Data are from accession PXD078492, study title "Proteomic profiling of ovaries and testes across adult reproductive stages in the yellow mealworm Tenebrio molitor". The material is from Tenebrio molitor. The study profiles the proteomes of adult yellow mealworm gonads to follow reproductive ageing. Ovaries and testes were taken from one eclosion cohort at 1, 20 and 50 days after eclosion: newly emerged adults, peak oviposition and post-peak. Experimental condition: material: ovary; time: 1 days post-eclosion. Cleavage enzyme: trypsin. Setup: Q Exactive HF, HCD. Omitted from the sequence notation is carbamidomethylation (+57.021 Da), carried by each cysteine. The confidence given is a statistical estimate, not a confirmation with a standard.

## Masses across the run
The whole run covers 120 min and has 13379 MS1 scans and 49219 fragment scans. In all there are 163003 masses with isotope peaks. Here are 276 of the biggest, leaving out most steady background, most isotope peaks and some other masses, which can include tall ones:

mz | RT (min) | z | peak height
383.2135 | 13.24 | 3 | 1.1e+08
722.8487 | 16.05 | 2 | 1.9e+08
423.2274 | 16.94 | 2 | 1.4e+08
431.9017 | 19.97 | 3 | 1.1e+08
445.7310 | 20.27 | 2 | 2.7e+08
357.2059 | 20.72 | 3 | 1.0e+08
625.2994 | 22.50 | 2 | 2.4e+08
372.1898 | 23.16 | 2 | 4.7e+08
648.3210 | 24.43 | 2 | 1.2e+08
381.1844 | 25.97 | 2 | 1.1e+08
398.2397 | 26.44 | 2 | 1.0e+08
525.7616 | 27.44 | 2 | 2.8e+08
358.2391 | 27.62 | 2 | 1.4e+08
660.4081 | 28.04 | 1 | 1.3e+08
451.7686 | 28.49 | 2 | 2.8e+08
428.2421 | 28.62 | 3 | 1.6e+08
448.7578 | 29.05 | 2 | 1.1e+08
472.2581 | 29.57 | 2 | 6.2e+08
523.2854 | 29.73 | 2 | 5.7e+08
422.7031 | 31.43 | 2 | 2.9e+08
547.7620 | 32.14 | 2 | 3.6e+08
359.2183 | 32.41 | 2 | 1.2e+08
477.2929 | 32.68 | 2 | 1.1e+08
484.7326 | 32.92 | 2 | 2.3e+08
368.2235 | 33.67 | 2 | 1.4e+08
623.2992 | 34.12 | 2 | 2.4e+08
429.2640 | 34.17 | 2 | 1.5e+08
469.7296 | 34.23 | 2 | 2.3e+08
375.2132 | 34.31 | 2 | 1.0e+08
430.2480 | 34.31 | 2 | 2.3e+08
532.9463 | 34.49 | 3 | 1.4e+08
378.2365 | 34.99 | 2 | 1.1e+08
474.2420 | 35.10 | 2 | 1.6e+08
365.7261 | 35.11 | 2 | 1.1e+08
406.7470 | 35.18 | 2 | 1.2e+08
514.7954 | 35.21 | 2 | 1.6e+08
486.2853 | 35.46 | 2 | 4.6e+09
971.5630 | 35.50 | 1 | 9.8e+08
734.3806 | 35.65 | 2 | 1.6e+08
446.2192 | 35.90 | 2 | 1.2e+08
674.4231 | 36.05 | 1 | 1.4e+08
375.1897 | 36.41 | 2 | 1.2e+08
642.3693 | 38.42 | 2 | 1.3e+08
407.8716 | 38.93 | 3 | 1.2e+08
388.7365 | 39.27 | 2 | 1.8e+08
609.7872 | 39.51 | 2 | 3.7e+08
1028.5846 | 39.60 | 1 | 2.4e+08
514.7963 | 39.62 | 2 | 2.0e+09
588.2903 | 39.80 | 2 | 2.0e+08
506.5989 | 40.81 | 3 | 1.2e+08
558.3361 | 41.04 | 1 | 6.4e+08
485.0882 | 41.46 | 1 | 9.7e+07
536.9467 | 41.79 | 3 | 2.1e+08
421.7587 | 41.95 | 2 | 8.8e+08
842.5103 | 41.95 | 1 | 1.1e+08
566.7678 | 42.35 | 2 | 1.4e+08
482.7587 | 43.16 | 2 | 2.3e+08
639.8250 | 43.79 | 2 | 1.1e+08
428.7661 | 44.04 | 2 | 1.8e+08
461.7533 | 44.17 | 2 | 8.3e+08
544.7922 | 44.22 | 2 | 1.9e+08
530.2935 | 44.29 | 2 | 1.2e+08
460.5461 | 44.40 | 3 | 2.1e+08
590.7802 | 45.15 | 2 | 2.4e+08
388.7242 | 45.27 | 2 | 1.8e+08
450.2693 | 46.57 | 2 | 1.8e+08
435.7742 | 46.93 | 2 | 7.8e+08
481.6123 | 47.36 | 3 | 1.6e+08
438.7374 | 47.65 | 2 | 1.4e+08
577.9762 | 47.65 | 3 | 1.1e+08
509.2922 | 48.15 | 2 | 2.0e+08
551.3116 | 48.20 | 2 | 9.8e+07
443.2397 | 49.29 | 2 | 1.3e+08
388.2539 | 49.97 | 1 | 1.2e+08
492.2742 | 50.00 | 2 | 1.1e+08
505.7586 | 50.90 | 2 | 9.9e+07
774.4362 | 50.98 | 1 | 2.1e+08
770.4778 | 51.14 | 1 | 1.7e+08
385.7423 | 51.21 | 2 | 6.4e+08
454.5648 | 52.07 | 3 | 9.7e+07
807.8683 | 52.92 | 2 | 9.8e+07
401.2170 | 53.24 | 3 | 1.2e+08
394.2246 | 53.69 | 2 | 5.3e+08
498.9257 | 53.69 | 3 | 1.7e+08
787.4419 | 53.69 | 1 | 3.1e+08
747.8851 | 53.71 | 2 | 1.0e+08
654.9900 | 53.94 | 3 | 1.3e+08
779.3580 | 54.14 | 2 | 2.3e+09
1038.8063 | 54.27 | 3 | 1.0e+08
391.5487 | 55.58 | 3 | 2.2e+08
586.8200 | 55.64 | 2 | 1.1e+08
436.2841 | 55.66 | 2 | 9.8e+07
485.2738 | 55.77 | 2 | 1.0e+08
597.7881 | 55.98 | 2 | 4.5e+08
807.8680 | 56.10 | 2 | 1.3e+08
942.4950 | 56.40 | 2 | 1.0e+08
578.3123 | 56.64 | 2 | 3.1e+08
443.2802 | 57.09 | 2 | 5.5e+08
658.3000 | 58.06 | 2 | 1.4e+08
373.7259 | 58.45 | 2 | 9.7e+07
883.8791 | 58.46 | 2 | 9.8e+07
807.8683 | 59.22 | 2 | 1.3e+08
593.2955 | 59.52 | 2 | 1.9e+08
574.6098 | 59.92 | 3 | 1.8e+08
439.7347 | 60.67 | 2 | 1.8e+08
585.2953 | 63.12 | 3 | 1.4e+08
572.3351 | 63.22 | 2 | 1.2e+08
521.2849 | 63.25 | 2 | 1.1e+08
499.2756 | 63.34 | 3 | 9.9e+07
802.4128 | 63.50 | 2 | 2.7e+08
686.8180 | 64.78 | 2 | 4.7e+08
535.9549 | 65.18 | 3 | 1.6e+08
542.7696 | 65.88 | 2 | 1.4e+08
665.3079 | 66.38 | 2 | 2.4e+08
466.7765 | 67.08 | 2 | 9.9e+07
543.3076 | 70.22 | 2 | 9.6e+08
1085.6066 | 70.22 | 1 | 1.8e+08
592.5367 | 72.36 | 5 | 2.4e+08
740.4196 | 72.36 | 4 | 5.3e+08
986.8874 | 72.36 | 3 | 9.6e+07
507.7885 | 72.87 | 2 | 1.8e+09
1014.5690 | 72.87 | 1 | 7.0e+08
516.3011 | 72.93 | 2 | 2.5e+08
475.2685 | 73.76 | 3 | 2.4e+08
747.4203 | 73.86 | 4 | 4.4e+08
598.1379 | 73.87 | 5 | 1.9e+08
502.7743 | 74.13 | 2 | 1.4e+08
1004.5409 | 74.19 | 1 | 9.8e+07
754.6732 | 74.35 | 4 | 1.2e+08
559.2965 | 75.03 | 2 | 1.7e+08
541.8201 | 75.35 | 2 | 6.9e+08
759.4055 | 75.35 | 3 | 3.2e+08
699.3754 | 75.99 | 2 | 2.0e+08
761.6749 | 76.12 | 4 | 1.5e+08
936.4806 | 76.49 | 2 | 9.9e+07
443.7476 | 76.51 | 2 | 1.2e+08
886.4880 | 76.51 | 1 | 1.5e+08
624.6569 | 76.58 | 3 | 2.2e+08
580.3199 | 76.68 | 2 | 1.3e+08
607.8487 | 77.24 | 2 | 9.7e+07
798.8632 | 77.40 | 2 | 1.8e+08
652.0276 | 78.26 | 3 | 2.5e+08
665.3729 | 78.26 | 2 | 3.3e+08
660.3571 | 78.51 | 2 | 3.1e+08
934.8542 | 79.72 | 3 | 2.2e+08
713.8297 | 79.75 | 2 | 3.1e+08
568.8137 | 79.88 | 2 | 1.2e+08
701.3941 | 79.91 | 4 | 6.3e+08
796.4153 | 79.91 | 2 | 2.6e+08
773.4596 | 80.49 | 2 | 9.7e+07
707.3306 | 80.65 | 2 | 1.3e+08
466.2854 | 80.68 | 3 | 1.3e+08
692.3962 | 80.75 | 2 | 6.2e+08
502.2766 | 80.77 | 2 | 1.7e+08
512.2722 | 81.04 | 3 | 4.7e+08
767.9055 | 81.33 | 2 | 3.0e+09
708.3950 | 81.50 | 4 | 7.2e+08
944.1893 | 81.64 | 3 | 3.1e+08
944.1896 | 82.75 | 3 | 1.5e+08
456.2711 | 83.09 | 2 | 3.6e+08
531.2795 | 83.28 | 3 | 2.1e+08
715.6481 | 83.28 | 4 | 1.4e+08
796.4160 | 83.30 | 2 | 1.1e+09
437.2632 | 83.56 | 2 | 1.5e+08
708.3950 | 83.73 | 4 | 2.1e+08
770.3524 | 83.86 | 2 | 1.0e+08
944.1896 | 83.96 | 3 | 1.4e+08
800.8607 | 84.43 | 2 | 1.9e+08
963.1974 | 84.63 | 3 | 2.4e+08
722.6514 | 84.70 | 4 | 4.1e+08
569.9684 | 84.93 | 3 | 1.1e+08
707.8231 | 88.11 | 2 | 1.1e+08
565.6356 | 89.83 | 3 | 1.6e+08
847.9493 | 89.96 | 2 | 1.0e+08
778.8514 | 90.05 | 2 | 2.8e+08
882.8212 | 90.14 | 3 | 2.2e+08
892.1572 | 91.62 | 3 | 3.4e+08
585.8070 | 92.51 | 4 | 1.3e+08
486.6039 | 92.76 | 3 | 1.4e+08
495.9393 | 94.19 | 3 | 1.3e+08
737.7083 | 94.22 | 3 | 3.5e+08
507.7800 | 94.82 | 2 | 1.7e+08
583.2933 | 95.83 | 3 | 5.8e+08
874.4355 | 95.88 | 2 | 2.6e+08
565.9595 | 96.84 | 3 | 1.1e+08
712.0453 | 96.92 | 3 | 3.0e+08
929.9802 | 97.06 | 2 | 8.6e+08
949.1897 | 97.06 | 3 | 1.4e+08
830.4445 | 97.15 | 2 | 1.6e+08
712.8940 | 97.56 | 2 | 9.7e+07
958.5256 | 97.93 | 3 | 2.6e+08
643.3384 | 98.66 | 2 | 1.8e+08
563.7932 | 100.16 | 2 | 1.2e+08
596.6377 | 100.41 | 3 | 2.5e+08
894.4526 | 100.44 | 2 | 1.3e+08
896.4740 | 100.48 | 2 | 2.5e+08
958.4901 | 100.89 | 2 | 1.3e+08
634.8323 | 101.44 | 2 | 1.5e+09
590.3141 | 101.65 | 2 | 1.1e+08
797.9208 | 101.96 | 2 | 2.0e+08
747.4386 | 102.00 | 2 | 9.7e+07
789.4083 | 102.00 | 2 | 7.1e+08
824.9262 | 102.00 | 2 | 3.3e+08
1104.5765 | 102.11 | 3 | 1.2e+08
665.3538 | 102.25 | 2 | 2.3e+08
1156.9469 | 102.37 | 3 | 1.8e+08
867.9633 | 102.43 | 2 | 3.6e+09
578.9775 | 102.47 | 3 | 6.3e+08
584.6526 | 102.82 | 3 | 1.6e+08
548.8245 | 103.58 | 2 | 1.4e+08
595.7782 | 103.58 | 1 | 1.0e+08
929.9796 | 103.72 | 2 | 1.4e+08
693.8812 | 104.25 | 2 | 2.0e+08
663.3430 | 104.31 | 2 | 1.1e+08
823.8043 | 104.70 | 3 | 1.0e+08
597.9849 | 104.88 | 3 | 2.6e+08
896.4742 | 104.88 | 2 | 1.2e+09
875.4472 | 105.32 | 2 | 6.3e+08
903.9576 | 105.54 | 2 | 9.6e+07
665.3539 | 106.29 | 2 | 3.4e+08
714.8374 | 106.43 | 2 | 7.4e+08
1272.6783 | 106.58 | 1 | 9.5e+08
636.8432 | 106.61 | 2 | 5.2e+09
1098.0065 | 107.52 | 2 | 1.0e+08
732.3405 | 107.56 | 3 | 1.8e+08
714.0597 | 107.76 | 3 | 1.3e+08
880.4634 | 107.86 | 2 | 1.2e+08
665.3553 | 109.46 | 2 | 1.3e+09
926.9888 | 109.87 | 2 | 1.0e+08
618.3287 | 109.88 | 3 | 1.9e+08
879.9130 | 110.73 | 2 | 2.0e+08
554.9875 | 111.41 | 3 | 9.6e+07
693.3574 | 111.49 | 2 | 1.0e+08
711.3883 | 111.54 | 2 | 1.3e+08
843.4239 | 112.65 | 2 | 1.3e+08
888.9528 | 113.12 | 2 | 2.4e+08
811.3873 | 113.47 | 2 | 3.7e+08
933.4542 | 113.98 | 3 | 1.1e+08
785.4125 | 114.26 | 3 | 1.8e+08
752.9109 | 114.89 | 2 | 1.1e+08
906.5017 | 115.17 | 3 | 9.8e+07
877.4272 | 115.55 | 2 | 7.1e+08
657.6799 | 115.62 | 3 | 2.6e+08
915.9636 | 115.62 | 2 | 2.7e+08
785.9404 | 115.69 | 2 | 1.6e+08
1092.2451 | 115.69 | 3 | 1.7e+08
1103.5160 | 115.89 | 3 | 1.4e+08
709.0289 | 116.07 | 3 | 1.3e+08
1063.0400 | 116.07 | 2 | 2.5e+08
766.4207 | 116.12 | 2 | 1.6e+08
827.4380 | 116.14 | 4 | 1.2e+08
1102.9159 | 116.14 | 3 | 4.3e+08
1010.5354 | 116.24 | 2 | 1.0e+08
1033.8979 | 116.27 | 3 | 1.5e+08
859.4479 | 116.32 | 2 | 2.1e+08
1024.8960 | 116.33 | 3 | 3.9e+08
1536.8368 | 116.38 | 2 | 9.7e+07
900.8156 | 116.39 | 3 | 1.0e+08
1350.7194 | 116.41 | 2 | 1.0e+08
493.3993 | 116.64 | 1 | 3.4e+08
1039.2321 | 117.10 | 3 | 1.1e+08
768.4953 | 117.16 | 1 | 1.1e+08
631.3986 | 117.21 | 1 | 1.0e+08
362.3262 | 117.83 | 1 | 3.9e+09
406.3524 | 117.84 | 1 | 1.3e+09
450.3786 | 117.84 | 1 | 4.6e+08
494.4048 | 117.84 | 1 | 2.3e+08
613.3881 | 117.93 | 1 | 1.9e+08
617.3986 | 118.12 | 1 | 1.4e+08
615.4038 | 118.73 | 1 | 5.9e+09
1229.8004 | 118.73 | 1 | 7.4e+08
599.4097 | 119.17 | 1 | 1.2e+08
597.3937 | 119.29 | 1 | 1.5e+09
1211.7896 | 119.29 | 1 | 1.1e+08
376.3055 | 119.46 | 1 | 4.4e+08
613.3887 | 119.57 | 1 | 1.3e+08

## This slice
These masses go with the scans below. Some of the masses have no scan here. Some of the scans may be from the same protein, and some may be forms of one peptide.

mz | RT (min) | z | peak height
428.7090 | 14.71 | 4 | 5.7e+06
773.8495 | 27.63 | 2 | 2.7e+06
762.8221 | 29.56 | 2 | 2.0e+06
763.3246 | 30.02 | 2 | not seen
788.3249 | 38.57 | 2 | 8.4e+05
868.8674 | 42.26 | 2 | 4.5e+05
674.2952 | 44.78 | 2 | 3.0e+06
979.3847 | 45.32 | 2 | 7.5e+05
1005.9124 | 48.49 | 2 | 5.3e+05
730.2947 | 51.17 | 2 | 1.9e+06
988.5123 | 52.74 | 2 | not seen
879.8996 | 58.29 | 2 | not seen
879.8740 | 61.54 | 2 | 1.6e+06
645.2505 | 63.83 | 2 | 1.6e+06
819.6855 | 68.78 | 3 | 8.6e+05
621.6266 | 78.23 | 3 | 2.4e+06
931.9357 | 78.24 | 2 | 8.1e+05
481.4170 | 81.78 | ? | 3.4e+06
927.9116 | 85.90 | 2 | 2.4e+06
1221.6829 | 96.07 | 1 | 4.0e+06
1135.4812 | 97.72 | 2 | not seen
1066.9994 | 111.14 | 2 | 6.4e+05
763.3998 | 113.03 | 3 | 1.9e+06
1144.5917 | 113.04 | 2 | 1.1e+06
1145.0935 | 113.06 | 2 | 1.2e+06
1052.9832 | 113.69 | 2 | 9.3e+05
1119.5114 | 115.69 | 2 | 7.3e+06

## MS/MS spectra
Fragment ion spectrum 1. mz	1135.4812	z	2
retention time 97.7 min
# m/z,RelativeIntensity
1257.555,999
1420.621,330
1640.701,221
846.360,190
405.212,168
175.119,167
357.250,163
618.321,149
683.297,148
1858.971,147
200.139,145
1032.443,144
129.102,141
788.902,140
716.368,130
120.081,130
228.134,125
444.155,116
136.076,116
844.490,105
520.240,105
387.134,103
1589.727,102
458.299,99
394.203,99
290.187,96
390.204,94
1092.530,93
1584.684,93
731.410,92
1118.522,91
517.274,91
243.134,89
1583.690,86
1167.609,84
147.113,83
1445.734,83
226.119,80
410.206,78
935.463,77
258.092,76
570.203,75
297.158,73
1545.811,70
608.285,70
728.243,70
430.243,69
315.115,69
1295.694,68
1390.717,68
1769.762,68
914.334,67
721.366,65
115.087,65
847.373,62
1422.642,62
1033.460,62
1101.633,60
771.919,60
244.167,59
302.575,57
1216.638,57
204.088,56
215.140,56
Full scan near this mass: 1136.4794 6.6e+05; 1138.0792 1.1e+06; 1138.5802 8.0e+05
Rank 1: VSGPCEGYYPQWYYDTER [confident, 99%]
Assignments:
y9+	1257.555
y10+	1420.621
y12+	1640.701
y6+	846.360
y3+	405.212
y1+	175.119
y5+	683.297
y7+	1032.443
internal-GPCE	444.155
imm Y	136.076
y4+	520.240
internal-PCE	387.134
y11+ isotope	1584.684
y11+	1583.690
b3-H2O+	226.119
internal-GPC	315.115
y13+	1769.762

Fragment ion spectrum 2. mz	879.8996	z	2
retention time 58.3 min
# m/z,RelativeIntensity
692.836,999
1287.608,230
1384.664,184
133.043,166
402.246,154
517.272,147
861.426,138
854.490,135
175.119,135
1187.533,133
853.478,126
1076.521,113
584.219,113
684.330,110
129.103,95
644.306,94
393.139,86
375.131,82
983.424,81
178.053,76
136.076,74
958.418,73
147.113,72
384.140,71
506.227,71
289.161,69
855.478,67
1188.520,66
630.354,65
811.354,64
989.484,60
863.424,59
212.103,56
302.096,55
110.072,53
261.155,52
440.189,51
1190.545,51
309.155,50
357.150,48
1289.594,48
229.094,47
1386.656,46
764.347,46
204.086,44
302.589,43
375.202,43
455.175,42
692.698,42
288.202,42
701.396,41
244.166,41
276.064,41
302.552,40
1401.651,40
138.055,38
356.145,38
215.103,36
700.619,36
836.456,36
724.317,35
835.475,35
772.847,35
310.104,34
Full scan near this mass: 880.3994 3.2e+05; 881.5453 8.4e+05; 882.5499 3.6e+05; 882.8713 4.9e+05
Rank 1: VDCPPNSQCAIDINR [confident, 99%]
Assignments:
y12++	692.836
y11+	1287.608
y12+	1384.664
imm C(cam)	133.043
y3+	402.246
y4+	517.272
y7+	861.426
y1+	175.119
y9+	1076.521
y12-NH3++	684.330
y11++	644.306
b3+	375.131
y2+	289.161
y5+	630.354
y8+	989.484
internal-PN	212.103
y10+	1190.545
internal-PPN	309.155
y13-NH3++	764.347
y6+	701.396
internal-DC	276.064
b2+	215.103
y13++	772.847

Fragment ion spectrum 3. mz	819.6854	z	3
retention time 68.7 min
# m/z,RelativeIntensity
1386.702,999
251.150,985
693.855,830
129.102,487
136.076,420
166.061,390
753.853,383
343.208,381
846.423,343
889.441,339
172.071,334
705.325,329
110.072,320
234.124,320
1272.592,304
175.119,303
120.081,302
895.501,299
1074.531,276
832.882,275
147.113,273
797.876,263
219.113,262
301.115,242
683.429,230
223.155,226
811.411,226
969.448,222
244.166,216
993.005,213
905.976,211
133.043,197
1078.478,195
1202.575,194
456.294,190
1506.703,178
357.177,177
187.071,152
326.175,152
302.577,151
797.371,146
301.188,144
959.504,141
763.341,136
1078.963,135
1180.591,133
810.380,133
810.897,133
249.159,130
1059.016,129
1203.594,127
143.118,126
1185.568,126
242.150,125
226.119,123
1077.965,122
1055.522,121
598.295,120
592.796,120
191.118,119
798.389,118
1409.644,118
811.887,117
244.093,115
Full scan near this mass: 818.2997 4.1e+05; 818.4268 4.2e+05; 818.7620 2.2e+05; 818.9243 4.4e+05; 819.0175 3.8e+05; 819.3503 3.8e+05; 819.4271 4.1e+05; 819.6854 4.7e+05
Rank 1: NGEGCCLASPHGCCPDNILPAR picked at isotope +2 [confident, 99%]
Assignments:
y13++	753.853
y3+	343.208
y16++	889.441
b2+	172.071
y12++	705.325
imm H	110.072
y11+	1272.592
y1+	175.119
y8+	895.501
y15++	832.882
y14++ isotope	797.876
b3+	301.115
y6+	683.429
y17++	969.448
imm C(cam)	133.043
y4+	456.294
y13+	1506.703
y14++	797.371
y19++	1077.965
y9+	1055.522
y12+	1409.644
internal-GEG	244.093

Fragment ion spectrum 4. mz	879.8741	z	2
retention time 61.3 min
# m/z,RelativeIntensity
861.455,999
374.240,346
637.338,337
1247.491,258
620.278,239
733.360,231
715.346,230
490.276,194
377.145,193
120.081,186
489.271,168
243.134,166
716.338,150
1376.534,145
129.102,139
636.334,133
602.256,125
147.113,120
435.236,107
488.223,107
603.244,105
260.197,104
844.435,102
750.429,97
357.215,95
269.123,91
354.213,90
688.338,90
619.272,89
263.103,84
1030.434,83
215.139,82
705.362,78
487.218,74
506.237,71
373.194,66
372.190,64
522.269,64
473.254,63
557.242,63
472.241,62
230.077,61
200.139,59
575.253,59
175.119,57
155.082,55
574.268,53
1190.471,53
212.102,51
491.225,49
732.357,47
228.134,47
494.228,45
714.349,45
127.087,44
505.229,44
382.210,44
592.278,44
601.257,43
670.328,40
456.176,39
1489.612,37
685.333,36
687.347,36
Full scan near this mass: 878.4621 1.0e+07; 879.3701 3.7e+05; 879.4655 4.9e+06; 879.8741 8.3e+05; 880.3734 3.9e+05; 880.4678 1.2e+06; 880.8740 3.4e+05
Rank 1: GPNLEGCGCQYSPYR picked at isotope +1 [confident, 99%]
Assignments:
y10+	1247.491
y11+	1376.534
y3+	435.236
b3+	269.123
a4+	354.213
y8+	1030.434
y7++	487.218
y4+	522.269
y1+	175.119
b2+	155.082
y9+	1190.471
b5-NH3+	494.228
a2+	127.087
b4+	382.210
y12+	1489.612
y5+	685.333

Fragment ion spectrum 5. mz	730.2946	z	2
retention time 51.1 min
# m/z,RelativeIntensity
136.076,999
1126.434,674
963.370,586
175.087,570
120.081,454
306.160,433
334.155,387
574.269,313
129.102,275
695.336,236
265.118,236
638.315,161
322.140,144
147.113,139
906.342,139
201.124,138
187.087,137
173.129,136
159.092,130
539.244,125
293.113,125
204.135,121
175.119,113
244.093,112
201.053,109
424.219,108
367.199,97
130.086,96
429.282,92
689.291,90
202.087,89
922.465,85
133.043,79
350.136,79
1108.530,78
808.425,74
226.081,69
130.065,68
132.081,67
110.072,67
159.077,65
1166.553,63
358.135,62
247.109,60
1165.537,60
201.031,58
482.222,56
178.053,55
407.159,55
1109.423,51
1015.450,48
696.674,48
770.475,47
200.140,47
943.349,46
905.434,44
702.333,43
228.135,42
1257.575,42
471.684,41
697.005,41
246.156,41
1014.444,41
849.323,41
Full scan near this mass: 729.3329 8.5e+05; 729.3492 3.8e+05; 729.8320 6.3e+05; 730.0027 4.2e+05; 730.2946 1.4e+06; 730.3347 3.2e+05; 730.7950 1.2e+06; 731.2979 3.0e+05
Rank 1: FWYGGCDGNNNR [confident, 99%]
Assignments:
imm Y	136.076
y10+	1126.434
y9+	963.370
imm F	120.081
a2+	306.160
b2+	334.155
y5+	574.269
y8+	906.342
imm W	159.092
y1+	175.119
y6+	689.291
imm C(cam)	133.043
b8+	943.349
y7+	849.323

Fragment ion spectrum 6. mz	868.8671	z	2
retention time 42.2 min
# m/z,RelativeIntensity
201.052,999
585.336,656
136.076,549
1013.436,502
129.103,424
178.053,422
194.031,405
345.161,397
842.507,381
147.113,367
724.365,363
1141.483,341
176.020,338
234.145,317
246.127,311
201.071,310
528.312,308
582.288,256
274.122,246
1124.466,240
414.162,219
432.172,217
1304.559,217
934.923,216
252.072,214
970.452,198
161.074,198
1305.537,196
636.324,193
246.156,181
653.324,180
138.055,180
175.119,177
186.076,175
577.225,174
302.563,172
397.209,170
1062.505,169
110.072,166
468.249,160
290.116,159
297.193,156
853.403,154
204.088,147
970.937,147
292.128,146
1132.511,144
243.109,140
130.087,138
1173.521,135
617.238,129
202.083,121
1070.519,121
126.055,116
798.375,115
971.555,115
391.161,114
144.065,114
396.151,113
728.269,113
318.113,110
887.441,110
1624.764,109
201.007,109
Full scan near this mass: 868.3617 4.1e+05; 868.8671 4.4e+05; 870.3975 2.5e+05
Rank 1: ADSGTYQCEAANAYSK picked at isotope +1 [confident, 99%]
Assignments:
imm Y	136.076
y9+	1013.436
y1-H2O+	129.103
y1+	147.113
y7+	724.365
y10+	1141.483
y2+	234.145
y5+	582.288
y10-NH3+	1124.466
b5-H2O+	414.162
b5+	432.172
y11+	1304.559
y6+	653.324
b6-H2O+	577.225
y3+	397.209
y4+	468.249
y8+	853.403
y1-NH3+	130.087

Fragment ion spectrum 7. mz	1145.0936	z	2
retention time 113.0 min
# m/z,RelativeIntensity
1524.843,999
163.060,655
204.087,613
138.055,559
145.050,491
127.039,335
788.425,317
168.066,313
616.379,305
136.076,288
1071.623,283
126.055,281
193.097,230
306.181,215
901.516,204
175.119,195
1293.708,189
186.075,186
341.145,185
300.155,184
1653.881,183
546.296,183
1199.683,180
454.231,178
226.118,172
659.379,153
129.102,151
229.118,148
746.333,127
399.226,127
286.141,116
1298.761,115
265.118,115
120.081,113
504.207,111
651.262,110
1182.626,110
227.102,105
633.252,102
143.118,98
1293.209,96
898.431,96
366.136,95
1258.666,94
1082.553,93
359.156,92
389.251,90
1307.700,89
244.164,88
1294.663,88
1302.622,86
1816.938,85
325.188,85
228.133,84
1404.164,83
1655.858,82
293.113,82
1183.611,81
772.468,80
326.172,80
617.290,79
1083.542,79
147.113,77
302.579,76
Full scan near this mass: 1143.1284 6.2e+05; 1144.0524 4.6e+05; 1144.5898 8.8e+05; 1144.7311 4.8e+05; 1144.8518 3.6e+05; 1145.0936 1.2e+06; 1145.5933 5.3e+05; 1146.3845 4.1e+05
Rank 1: IDAATYEPEVQGLIGDQVTLR picked at isotope +1 [confident, 99%]
Assignments:
y14+	1524.843
y7+	788.425
y5+	616.379
imm Y	136.076
y10+	1071.623
y8+	901.516
y1+	175.119
b3+	300.155
y15+	1653.881
y11+	1199.683
b5-H2O+	454.231
b2+	229.118
b7-H2O+	746.333
internal-LIGD	399.226
internal-IGD	286.141
y12+	1298.761
internal-DAAT	359.156
y3+	389.251
y16+	1816.938
internal-PEV	326.172
b6-H2O+	617.290

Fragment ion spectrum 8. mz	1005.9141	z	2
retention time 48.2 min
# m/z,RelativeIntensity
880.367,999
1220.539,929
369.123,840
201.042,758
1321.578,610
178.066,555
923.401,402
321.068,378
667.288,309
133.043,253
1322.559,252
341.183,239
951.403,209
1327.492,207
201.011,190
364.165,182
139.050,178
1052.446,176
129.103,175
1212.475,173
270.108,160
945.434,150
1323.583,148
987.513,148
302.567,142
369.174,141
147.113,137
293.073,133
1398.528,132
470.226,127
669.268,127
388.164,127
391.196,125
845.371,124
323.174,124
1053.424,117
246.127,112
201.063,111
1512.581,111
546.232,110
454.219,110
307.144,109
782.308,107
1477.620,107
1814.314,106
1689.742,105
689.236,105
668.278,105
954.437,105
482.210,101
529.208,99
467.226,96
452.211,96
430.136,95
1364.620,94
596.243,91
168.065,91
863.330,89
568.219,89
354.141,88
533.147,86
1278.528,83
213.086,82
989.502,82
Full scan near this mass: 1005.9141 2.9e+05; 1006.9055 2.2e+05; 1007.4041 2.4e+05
Rank 1: CCPDGVTPAEGPNYQGCK picked at isotope +1 [confident, 99%]
Assignments:
y11+	1220.539
y12+	1321.578
y8+	923.401
b2+	321.068
a1+	133.043
y3+	364.165
y9+	1052.446
y1-H2O+	129.103
internal-PDG	270.108
internal-PDGV	369.174
y1+	147.113
a2+	293.073
internal-PDGVT	470.226
y16++	845.371
y2+	307.144
y16+	1689.742
b6+	689.236
internal-PAEGP	452.211
internal-CPDG	430.136
b4+	533.147

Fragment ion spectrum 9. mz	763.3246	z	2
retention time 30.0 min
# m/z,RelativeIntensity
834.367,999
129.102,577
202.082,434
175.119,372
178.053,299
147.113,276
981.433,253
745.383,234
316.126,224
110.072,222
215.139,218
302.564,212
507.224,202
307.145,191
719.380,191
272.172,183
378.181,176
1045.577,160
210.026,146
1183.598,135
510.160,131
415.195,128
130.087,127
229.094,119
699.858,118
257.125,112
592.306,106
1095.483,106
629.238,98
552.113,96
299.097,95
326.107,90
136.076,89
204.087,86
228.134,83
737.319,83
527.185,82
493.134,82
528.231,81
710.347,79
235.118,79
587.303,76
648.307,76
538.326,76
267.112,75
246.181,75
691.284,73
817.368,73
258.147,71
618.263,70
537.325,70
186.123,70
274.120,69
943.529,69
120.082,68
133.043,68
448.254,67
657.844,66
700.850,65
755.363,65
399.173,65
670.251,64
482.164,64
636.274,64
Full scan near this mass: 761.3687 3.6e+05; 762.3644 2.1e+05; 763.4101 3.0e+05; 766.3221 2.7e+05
Rank 1: SNNNNFPTEEACK picked at isotope +1 [confident, 99%]
Assignments:
y7+	834.367
y1-H2O+	129.102
b2+	202.082
y1+	147.113
y8+	981.433
b3+	316.126
y4+	507.224
y2+	307.145
y3+	378.181
y1-NH3+	130.087
y9+	1095.483
b3-NH3+	299.097
y6+	737.319
b5-NH3+	527.185
internal-PTEEA	528.231
b6+	691.284
y5-H2O+	618.263
imm F	120.082
imm C(cam)	133.043
y5+	636.274

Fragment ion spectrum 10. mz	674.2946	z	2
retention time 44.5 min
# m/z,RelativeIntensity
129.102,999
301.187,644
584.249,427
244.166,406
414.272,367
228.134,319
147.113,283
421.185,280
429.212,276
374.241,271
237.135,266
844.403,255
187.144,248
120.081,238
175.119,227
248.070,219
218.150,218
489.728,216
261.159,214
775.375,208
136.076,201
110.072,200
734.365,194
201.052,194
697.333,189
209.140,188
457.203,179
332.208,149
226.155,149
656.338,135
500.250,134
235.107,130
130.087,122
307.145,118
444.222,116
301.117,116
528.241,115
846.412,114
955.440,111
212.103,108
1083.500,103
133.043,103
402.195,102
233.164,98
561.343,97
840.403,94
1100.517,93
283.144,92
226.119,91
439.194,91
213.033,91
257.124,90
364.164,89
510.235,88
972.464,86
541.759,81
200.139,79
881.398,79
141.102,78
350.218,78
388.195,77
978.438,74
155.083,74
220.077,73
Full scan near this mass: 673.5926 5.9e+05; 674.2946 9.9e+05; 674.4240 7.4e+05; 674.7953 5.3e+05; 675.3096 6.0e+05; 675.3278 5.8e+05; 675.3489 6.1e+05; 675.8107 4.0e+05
Rank 1: SCQQFIYGGCK [confident, 99%]
Assignments:
y1-H2O+	129.102
y5+	584.249
y1+	147.113
y4+	421.185
y7+	844.403
imm F	120.081
b2+	248.070
imm Y	136.076
y6+	697.333
y1-NH3+	130.087
y2+	307.145
y8-NH3+	955.440
y9-NH3+	1083.500
imm C(cam)	133.043
y9+	1100.517
y3+	364.164
y8+	972.464
a2+	220.077

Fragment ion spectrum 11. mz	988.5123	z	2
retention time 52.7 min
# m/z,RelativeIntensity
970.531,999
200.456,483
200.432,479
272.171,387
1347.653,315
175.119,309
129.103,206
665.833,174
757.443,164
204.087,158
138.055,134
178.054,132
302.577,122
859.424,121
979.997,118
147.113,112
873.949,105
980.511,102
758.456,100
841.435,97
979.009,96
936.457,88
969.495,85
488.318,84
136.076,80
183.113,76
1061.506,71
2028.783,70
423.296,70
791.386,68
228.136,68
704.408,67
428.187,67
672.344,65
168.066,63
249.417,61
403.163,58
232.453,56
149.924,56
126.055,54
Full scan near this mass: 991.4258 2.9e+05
Rank 1: no reliable match

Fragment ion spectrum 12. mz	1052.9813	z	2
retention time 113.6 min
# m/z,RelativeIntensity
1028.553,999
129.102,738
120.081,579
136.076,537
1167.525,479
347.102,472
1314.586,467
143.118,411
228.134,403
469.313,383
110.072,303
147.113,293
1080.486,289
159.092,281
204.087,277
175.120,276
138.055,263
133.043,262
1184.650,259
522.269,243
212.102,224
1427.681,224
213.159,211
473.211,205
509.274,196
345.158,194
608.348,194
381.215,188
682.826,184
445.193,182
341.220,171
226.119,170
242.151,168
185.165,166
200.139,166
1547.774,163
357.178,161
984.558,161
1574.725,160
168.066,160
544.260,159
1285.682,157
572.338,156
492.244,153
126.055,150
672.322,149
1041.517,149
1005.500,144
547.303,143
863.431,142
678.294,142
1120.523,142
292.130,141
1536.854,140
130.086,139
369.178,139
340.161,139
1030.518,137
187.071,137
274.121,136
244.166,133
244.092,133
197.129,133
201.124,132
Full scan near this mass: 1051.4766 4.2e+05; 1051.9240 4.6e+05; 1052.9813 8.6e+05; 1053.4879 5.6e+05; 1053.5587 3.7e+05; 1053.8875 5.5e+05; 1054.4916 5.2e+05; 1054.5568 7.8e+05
Rank 1: GECIAFLFSGCGGNLNNFK [confident, 99%]
Assignments:
y1-H2O+	129.102
imm F	120.081
y11+	1167.525
b3+	347.102
y12+	1314.586
y1+	147.113
y10+	1080.486
imm C(cam)	133.043
y4+	522.269
y13+	1427.681
internal-CIA	345.158
y14+	1574.725
y8+	863.431
b6+	678.294
internal-FSG	292.130
y1-NH3+	130.086
b2+	187.071
internal-FSG-H2O	274.121

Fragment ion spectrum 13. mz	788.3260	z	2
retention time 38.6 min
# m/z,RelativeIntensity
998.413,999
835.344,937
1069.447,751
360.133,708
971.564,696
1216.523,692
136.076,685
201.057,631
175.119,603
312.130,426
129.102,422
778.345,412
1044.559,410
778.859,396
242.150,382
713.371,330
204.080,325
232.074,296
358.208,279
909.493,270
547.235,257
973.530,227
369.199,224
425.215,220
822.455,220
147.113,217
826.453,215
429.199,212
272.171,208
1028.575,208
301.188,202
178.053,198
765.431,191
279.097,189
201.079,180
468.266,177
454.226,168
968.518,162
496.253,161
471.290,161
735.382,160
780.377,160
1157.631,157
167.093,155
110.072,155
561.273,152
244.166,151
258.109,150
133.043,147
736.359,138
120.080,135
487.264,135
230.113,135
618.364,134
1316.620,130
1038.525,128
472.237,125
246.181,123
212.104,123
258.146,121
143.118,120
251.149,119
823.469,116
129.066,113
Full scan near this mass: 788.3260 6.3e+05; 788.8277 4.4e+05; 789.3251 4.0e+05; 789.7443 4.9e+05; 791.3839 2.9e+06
Rank 1: CAQFAYGGCGGTGNR [confident, 99%]
Assignments:
y10+	998.413
y9+	835.344
y11+	1069.447
b3+	360.133
y12+	1216.523
imm Y	136.076
y1+	175.119
a2+	204.080
b2+	232.074
y6+	561.273
a1+	133.043
imm F	120.080

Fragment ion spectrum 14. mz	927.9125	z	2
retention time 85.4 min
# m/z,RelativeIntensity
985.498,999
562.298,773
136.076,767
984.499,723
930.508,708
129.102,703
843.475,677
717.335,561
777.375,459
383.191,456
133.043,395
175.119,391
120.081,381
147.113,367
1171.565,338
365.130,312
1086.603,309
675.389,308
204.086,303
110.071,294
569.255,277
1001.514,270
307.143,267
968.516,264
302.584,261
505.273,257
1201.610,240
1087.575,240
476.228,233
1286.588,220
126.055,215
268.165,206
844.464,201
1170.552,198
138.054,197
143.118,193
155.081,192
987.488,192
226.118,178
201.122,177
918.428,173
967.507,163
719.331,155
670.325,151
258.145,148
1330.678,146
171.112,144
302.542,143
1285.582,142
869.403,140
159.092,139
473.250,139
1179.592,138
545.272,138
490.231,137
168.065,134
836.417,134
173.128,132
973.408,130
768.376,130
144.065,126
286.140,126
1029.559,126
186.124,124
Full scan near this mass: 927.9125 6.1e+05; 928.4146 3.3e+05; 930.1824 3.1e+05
Rank 1: FGCCEDGVSPALGPNFK [confident, 99%]
Assignments:
y5+	562.298
y9+	930.508
y1-H2O+	129.102
y8+	843.475
imm C(cam)	133.043
imm F	120.081
y1+	147.113
b3+	365.130
y11+	1086.603
y6+	675.389
y4+	505.273
y12+	1201.610
internal-LGP	268.165
y13+	1330.678
y5-NH3+	545.272
y10+	1029.559

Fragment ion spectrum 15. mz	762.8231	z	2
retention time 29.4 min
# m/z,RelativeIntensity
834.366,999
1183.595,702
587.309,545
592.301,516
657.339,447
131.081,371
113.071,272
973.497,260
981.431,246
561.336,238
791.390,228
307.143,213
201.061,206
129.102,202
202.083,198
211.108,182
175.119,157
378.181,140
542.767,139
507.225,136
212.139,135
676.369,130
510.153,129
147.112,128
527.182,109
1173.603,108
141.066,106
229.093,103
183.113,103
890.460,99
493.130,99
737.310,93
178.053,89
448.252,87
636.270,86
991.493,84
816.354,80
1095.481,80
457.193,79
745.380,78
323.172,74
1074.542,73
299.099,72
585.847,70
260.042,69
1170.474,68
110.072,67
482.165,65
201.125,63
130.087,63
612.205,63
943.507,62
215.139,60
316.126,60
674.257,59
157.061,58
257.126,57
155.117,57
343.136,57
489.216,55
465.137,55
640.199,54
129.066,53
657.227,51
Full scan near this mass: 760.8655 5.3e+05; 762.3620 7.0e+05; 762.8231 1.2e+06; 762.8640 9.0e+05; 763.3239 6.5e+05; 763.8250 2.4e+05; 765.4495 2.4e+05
Rank 1: SNNNNFPTEEACK [confident, 99%]
Assignments:
y7+	834.366
y8+	981.431
y2+	307.143
y1-H2O+	129.102
b2+	202.083
y3+	378.181
y4+	507.225
y1+	147.112
b5-NH3+	527.182
y6+	737.310
y5+	636.270
y7-H2O+	816.354
y9+	1095.481
internal-PTEE	457.193
b3-NH3+	299.099
y1-NH3+	130.087
b3+	316.126
b6-NH3+	674.257
internal-NNN	343.136
y4-H2O+	489.216

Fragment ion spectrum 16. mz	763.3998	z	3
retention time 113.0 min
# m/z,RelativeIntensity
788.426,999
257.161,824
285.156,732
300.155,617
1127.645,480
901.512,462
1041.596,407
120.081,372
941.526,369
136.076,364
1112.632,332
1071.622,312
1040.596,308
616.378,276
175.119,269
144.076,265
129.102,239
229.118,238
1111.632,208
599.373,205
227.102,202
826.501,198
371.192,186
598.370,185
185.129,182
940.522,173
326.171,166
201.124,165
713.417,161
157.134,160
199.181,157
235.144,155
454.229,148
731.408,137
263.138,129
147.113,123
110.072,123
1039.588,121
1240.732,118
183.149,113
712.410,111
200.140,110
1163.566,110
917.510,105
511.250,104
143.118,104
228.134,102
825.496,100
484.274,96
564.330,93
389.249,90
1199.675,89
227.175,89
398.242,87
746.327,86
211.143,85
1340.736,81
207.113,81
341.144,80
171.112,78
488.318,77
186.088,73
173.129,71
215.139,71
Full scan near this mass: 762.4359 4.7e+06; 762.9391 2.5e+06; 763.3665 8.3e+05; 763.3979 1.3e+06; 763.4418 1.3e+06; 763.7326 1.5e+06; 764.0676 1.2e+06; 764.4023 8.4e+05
Rank 1: IDAATYEPEVQGLIGDQVTLR [confident, 99%]
Assignments:
y7+	788.426
internal-VQG	285.156
b3+	300.155
y8+	901.512
imm Y	136.076
y10+	1071.622
y5+	616.378
y1+	175.119
b2+	229.118
b4+	371.192
y5-H2O+	598.370
internal-PEV	326.171
a2+	201.124
b5-H2O+	454.229
y6+	731.408
internal-PEVQG	511.250
y3+	389.249
y11+	1199.675
internal-VQGL	398.242
b7-H2O+	746.327
y4+	488.318

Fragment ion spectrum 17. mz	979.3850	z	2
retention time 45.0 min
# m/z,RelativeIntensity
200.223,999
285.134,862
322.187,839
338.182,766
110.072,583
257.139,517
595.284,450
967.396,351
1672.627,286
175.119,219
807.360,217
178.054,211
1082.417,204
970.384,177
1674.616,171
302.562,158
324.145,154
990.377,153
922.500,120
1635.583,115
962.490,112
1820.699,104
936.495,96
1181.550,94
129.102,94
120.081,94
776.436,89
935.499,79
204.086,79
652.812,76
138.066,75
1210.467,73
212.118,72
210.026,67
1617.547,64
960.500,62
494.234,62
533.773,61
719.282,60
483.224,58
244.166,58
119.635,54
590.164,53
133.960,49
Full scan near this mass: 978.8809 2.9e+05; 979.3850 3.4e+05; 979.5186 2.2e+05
Rank 1: HFSCNTQDCPDTGDFR picked at isotope +1 [confident, 99%]
Assignments:
b2+	285.134
y2+	322.187
imm H	110.072
a2+	257.139
y5+	595.284
y8+	967.396
y14+	1672.627
y1+	175.119
y7+	807.360
y9+	1082.417
parent-NH3++	970.384
b8+	990.377
b14+	1635.583
imm F	120.081
y10+	1210.467
b14-H2O+	1617.547
y4+	494.234

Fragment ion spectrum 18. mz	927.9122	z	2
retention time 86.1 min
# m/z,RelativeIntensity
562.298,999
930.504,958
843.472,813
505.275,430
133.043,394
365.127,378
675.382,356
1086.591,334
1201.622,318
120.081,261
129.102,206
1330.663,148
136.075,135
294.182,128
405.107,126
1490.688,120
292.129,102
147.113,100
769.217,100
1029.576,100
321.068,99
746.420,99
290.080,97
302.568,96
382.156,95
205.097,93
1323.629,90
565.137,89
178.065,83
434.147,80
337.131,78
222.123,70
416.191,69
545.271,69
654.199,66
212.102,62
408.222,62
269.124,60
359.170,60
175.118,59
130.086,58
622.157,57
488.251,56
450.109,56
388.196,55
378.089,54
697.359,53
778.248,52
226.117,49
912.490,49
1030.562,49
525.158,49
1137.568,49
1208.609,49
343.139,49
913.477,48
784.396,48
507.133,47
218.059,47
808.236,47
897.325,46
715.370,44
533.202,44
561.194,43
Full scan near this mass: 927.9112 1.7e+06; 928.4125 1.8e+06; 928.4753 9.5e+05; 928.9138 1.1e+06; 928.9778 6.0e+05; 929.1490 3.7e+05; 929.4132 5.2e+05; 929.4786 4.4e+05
The same precursor as scan 14. Recurring here: that scan's y5+, y6+, y8+, y9+, y10+, y11+, y12+ and y13+.
Rank 1: FGCCEDGVSPALGPNFK [confident, 99%]
Assignments:
y5+	562.298
y9+	930.504
y8+	843.472
y4+	505.275
imm C(cam)	133.043
b3+	365.127
y6+	675.382
y11+	1086.591
y12+	1201.622
imm F	120.081
y1-H2O+	129.102
y13+	1330.663
y2+	294.182
internal-CED	405.107
y14+	1490.688
y1+	147.113
y10+	1029.576
internal-CC	321.068
y7+	746.420
internal-CE	290.080
b2+	205.097
internal-CCED	565.137
a3+	337.131
internal-GPNF	416.191
y5-NH3+	545.271
b5+	654.199
internal-PN	212.102
y3+	408.222
internal-GPN	269.124
internal-PNF	359.170
y1-NH3+	130.086
y4-NH3+	488.251
internal-CCE	450.109
internal-GCC	378.089
y9-H2O+	912.490
b4+	525.158
y9-NH3+	913.477
internal-GCCE	507.133
internal-GC	218.059
b7-H2O+	808.236

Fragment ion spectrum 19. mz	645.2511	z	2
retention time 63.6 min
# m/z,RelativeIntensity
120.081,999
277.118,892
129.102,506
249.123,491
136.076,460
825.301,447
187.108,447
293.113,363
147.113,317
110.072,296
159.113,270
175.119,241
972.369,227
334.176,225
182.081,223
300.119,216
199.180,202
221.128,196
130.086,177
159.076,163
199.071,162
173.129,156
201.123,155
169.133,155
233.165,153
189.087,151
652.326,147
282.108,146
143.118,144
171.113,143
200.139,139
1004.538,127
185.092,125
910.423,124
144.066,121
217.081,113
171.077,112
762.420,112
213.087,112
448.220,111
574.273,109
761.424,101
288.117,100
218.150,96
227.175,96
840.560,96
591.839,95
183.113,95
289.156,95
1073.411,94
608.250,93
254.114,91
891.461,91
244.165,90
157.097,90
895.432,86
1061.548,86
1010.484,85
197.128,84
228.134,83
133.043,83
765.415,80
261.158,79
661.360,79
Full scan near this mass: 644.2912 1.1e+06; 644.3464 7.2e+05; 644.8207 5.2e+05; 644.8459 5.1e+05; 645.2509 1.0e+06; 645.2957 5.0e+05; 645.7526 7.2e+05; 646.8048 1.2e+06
Rank 1: DTTFGCCWDK [confident, 99%]
Assignments:
imm F	120.081
y1-H2O+	129.102
y6+	825.301
y1+	147.113
y7+	972.369
b3-H2O+	300.119
y1-NH3+	130.086
b2-H2O+	199.071
a2+	189.087
b2+	217.081
y3+	448.220
y8+	1073.411
y4+	608.250
imm C(cam)	133.043

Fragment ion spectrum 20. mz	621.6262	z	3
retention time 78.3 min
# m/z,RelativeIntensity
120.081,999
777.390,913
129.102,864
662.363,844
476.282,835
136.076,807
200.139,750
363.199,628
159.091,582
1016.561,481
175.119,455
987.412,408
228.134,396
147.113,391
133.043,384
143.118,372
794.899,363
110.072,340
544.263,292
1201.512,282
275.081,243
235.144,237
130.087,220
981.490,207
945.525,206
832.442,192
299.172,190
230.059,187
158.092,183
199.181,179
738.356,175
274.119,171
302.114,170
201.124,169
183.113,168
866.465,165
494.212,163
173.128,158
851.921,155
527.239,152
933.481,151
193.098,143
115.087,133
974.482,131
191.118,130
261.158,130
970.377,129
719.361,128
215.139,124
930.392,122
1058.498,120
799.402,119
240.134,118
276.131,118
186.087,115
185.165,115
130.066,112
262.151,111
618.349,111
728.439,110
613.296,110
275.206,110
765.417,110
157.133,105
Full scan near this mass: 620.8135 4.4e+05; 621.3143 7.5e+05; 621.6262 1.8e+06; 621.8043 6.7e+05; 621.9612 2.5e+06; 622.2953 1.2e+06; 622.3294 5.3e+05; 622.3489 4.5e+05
Rank 1: CNLRPCEGVDWITSR [confident, 99%]
Assignments:
y6+	777.390
y5+	662.363
y4+	476.282
y3+	363.199
imm W	159.091
y1+	175.119
b8+	987.412
a1+	133.043
y13++	794.899
b4+	544.263
b10+	1201.512
b2+	275.081
y1-NH3+	158.092
y12++	738.356
internal-DW-CO	274.119
internal-DW	302.114
b8++	494.212
y14++	851.921
b4-NH3+	527.239
y8+	933.481
internal-IT	215.139
b7+	930.392
y2+	262.151
Likely co-fragmented peptide: NIALLNESLEK [z=2] - y1+ 147.113, b2+ 228.134, b3+ 299.172, y6+ 719.361, y7+ 832.442, y8+ 945.525, y9+ 1016.561

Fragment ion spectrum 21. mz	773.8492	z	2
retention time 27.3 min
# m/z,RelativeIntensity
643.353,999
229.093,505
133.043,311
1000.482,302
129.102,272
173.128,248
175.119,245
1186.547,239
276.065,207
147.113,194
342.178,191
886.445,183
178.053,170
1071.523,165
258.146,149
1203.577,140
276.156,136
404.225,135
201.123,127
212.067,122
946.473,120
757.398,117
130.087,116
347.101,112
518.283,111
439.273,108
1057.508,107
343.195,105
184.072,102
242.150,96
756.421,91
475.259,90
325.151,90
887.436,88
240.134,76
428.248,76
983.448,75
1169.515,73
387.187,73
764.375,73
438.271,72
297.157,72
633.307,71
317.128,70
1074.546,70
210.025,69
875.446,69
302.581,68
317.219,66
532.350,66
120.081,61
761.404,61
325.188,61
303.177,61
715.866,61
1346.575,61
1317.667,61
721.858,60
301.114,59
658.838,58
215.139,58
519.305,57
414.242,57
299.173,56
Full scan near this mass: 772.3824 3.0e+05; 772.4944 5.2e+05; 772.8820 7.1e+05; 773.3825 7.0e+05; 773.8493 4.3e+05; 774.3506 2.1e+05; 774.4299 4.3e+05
Rank 1: SLCDANNEPAATQR [confident, 99%]
Assignments:
y6+	643.353
imm C(cam)	133.043
y9+	1000.482
a2+	173.128
y1+	175.119
y11+	1186.547
y8+	886.445
y10+	1071.523
y3+	404.225
b2+	201.123
internal-CDA	347.101
y4+	475.259
internal-PAA	240.134
y9-NH3+	983.448
y11-NH3+	1169.515
y2+	303.177
y12+	1346.575
internal-DAN	301.114
Likely co-fragmented peptide: NNLEQANKDLEEK [z=2] - y1+ 147.113, b2+ 229.093, y2+ 276.156, b3+ 342.178, y4+ 518.283, y5+ 633.307, y6+ 761.404, y7+ 875.446, y9+ 1074.546, y10+ 1203.577

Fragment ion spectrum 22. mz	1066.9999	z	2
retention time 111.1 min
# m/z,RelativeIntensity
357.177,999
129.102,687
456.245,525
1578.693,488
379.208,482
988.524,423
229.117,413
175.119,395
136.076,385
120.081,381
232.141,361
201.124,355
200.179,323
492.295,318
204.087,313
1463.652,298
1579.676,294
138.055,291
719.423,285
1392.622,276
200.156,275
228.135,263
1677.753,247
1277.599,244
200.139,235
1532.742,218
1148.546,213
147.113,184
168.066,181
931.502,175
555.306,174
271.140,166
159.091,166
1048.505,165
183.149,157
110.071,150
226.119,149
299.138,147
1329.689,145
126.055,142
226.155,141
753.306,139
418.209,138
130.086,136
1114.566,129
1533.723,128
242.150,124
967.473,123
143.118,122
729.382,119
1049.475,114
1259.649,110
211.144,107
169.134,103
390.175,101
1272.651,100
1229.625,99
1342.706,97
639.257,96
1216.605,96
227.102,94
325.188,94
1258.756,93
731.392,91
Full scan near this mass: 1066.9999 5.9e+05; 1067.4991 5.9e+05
Rank 1: DLQVVDADECGPDNIIFGR [confident, 99%]
Assignments:
b3+	357.177
b4+	456.245
y14+	1578.693
y3+	379.208
y9+	988.524
b2+	229.117
y1+	175.119
imm F	120.081
y2+	232.141
a2+	201.124
y4+	492.295
y13+	1463.652
y6+	719.423
y12+	1392.622
internal-QV	228.135
y15+	1677.753
y11+	1277.599
internal-QV-CO	200.139
y10+	1148.546
y8+	931.502
b5+	555.306
internal-LQ	242.150

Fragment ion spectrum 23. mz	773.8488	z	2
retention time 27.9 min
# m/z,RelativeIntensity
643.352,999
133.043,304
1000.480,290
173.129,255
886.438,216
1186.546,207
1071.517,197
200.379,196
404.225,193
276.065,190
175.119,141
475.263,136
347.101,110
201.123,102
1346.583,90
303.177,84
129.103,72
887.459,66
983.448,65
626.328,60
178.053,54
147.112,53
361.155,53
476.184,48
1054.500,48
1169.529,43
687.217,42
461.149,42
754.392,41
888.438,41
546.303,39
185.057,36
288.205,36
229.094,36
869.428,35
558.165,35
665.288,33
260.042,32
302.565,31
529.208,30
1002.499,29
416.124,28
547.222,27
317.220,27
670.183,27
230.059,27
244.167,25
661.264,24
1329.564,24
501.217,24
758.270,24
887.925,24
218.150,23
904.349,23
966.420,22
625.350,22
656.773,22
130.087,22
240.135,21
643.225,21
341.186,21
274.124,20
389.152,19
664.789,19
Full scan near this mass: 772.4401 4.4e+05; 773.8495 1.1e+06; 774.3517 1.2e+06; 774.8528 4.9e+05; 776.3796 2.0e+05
The same precursor as scan 21. Shared peaks include that scan's y3+, y4+, y6+, y8+, y9+, y10+, y11+ and y12+.
Rank 1: SLCDANNEPAATQR [confident, 99%]
Assignments:
y6+	643.352
imm C(cam)	133.043
y9+	1000.480
a2+	173.129
y8+	886.438
y11+	1186.546
y10+	1071.517
y3+	404.225
internal-CD	276.065
y1+	175.119
y4+	475.263
internal-CDA	347.101
b2+	201.123
y12+	1346.583
y2+	303.177
y9-NH3+	983.448
y6-NH3+	626.328
b3+	361.155
b4+	476.184
y10-NH3+	1054.500
y11-NH3+	1169.529
internal-CDAN	461.149
y7-H2O+	754.392
y5+	546.303
internal-NN	229.094
b5-H2O+	529.208
b5+	547.222
b6+	661.264
y12-NH3+	1329.564
b7-NH3+	758.270
b8+	904.349
internal-PAA	240.135
internal-LC	274.124
internal-LCD	389.152
y12-H2O++	664.789

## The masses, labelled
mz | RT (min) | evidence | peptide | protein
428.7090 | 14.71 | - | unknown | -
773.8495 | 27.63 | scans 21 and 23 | SLCDANNEPAATQR | Papilin (A0A8J6H7X7)
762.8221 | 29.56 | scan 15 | SNNNNFPTEEACK | Papilin (A0A8J6H7X7)
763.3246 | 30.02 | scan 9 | SNNNNFPTEEACK picked at isotope +1 | Papilin (A0A8J6H7X7)
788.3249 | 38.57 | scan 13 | CAQFAYGGCGGTGNR | Papilin (A0A8J6H7X7)
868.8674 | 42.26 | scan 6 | ADSGTYQCEAANAYSK picked at isotope +1 | Papilin (A0A8J6H7X7)
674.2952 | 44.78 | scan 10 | SCQQFIYGGCK | Papilin (A0A8J6H7X7)
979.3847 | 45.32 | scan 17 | HFSCNTQDCPDTGDFR picked at isotope +1 | Papilin (A0A8J6H7X7)
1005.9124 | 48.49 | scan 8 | CCPDGVTPAEGPNYQGCK picked at isotope +1 | Papilin (A0A8J6H7X7)
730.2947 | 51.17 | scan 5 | FWYGGCDGNNNR | Papilin (A0A8J6H7X7)
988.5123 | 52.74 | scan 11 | unknown | -
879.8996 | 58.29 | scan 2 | VDCPPNSQCAIDINR | Papilin (A0A8J6H7X7)
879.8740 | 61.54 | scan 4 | GPNLEGCGCQYSPYR picked at isotope +1 | Papilin (A0A8J6H7X7)
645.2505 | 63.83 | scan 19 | DTTFGCCWDK | Papilin (A0A8J6H7X7)
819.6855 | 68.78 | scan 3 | NGEGCCLASPHGCCPDNILPAR picked at isotope +2 | Papilin (A0A8J6H7X7)
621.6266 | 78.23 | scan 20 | CNLRPCEGVDWITSR | Papilin (A0A8J6H7X7)
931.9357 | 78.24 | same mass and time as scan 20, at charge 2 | CNLRPCEGVDWITSR | Papilin (A0A8J6H7X7)
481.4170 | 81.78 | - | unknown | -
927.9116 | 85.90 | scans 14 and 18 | FGCCEDGVSPALGPNFK | Papilin (A0A8J6H7X7)
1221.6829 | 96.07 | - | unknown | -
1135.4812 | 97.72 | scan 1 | VSGPCEGYYPQWYYDTER | Papilin (A0A8J6H7X7)
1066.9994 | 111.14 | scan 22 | DLQVVDADECGPDNIIFGR | Papilin (A0A8J6H7X7)
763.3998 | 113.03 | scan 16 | IDAATYEPEVQGLIGDQVTLR | Papilin (A0A8J6H7X7)
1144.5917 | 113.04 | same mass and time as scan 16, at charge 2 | IDAATYEPEVQGLIGDQVTLR | Papilin (A0A8J6H7X7)
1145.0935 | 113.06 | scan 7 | IDAATYEPEVQGLIGDQVTLR picked at isotope +1 | Papilin (A0A8J6H7X7)
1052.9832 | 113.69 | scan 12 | GECIAFLFSGCGGNLNNFK | Papilin (A0A8J6H7X7)
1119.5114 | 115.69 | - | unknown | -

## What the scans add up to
- Scans 1, 2, 3, 4, 5, 6, 7, 8, 9, 10, 12, 13, 14, 15, 16, 17, 18, 19, 20, 21, 22 and 23: 18 peptides of Papilin (GEV33_013109, A0A8J6H7X7). These scans cover residues 567-582, 842-855, 980-994, 1128-1146, 1756-1765, 1788-1804, 1917-1934, 1956-1992, 2148-2159, 2184-2201, 2264-2287, 2652-2666, 2717-2735, 2799-2813, 2906-2926 and 3218-3233 of its 3310 residues.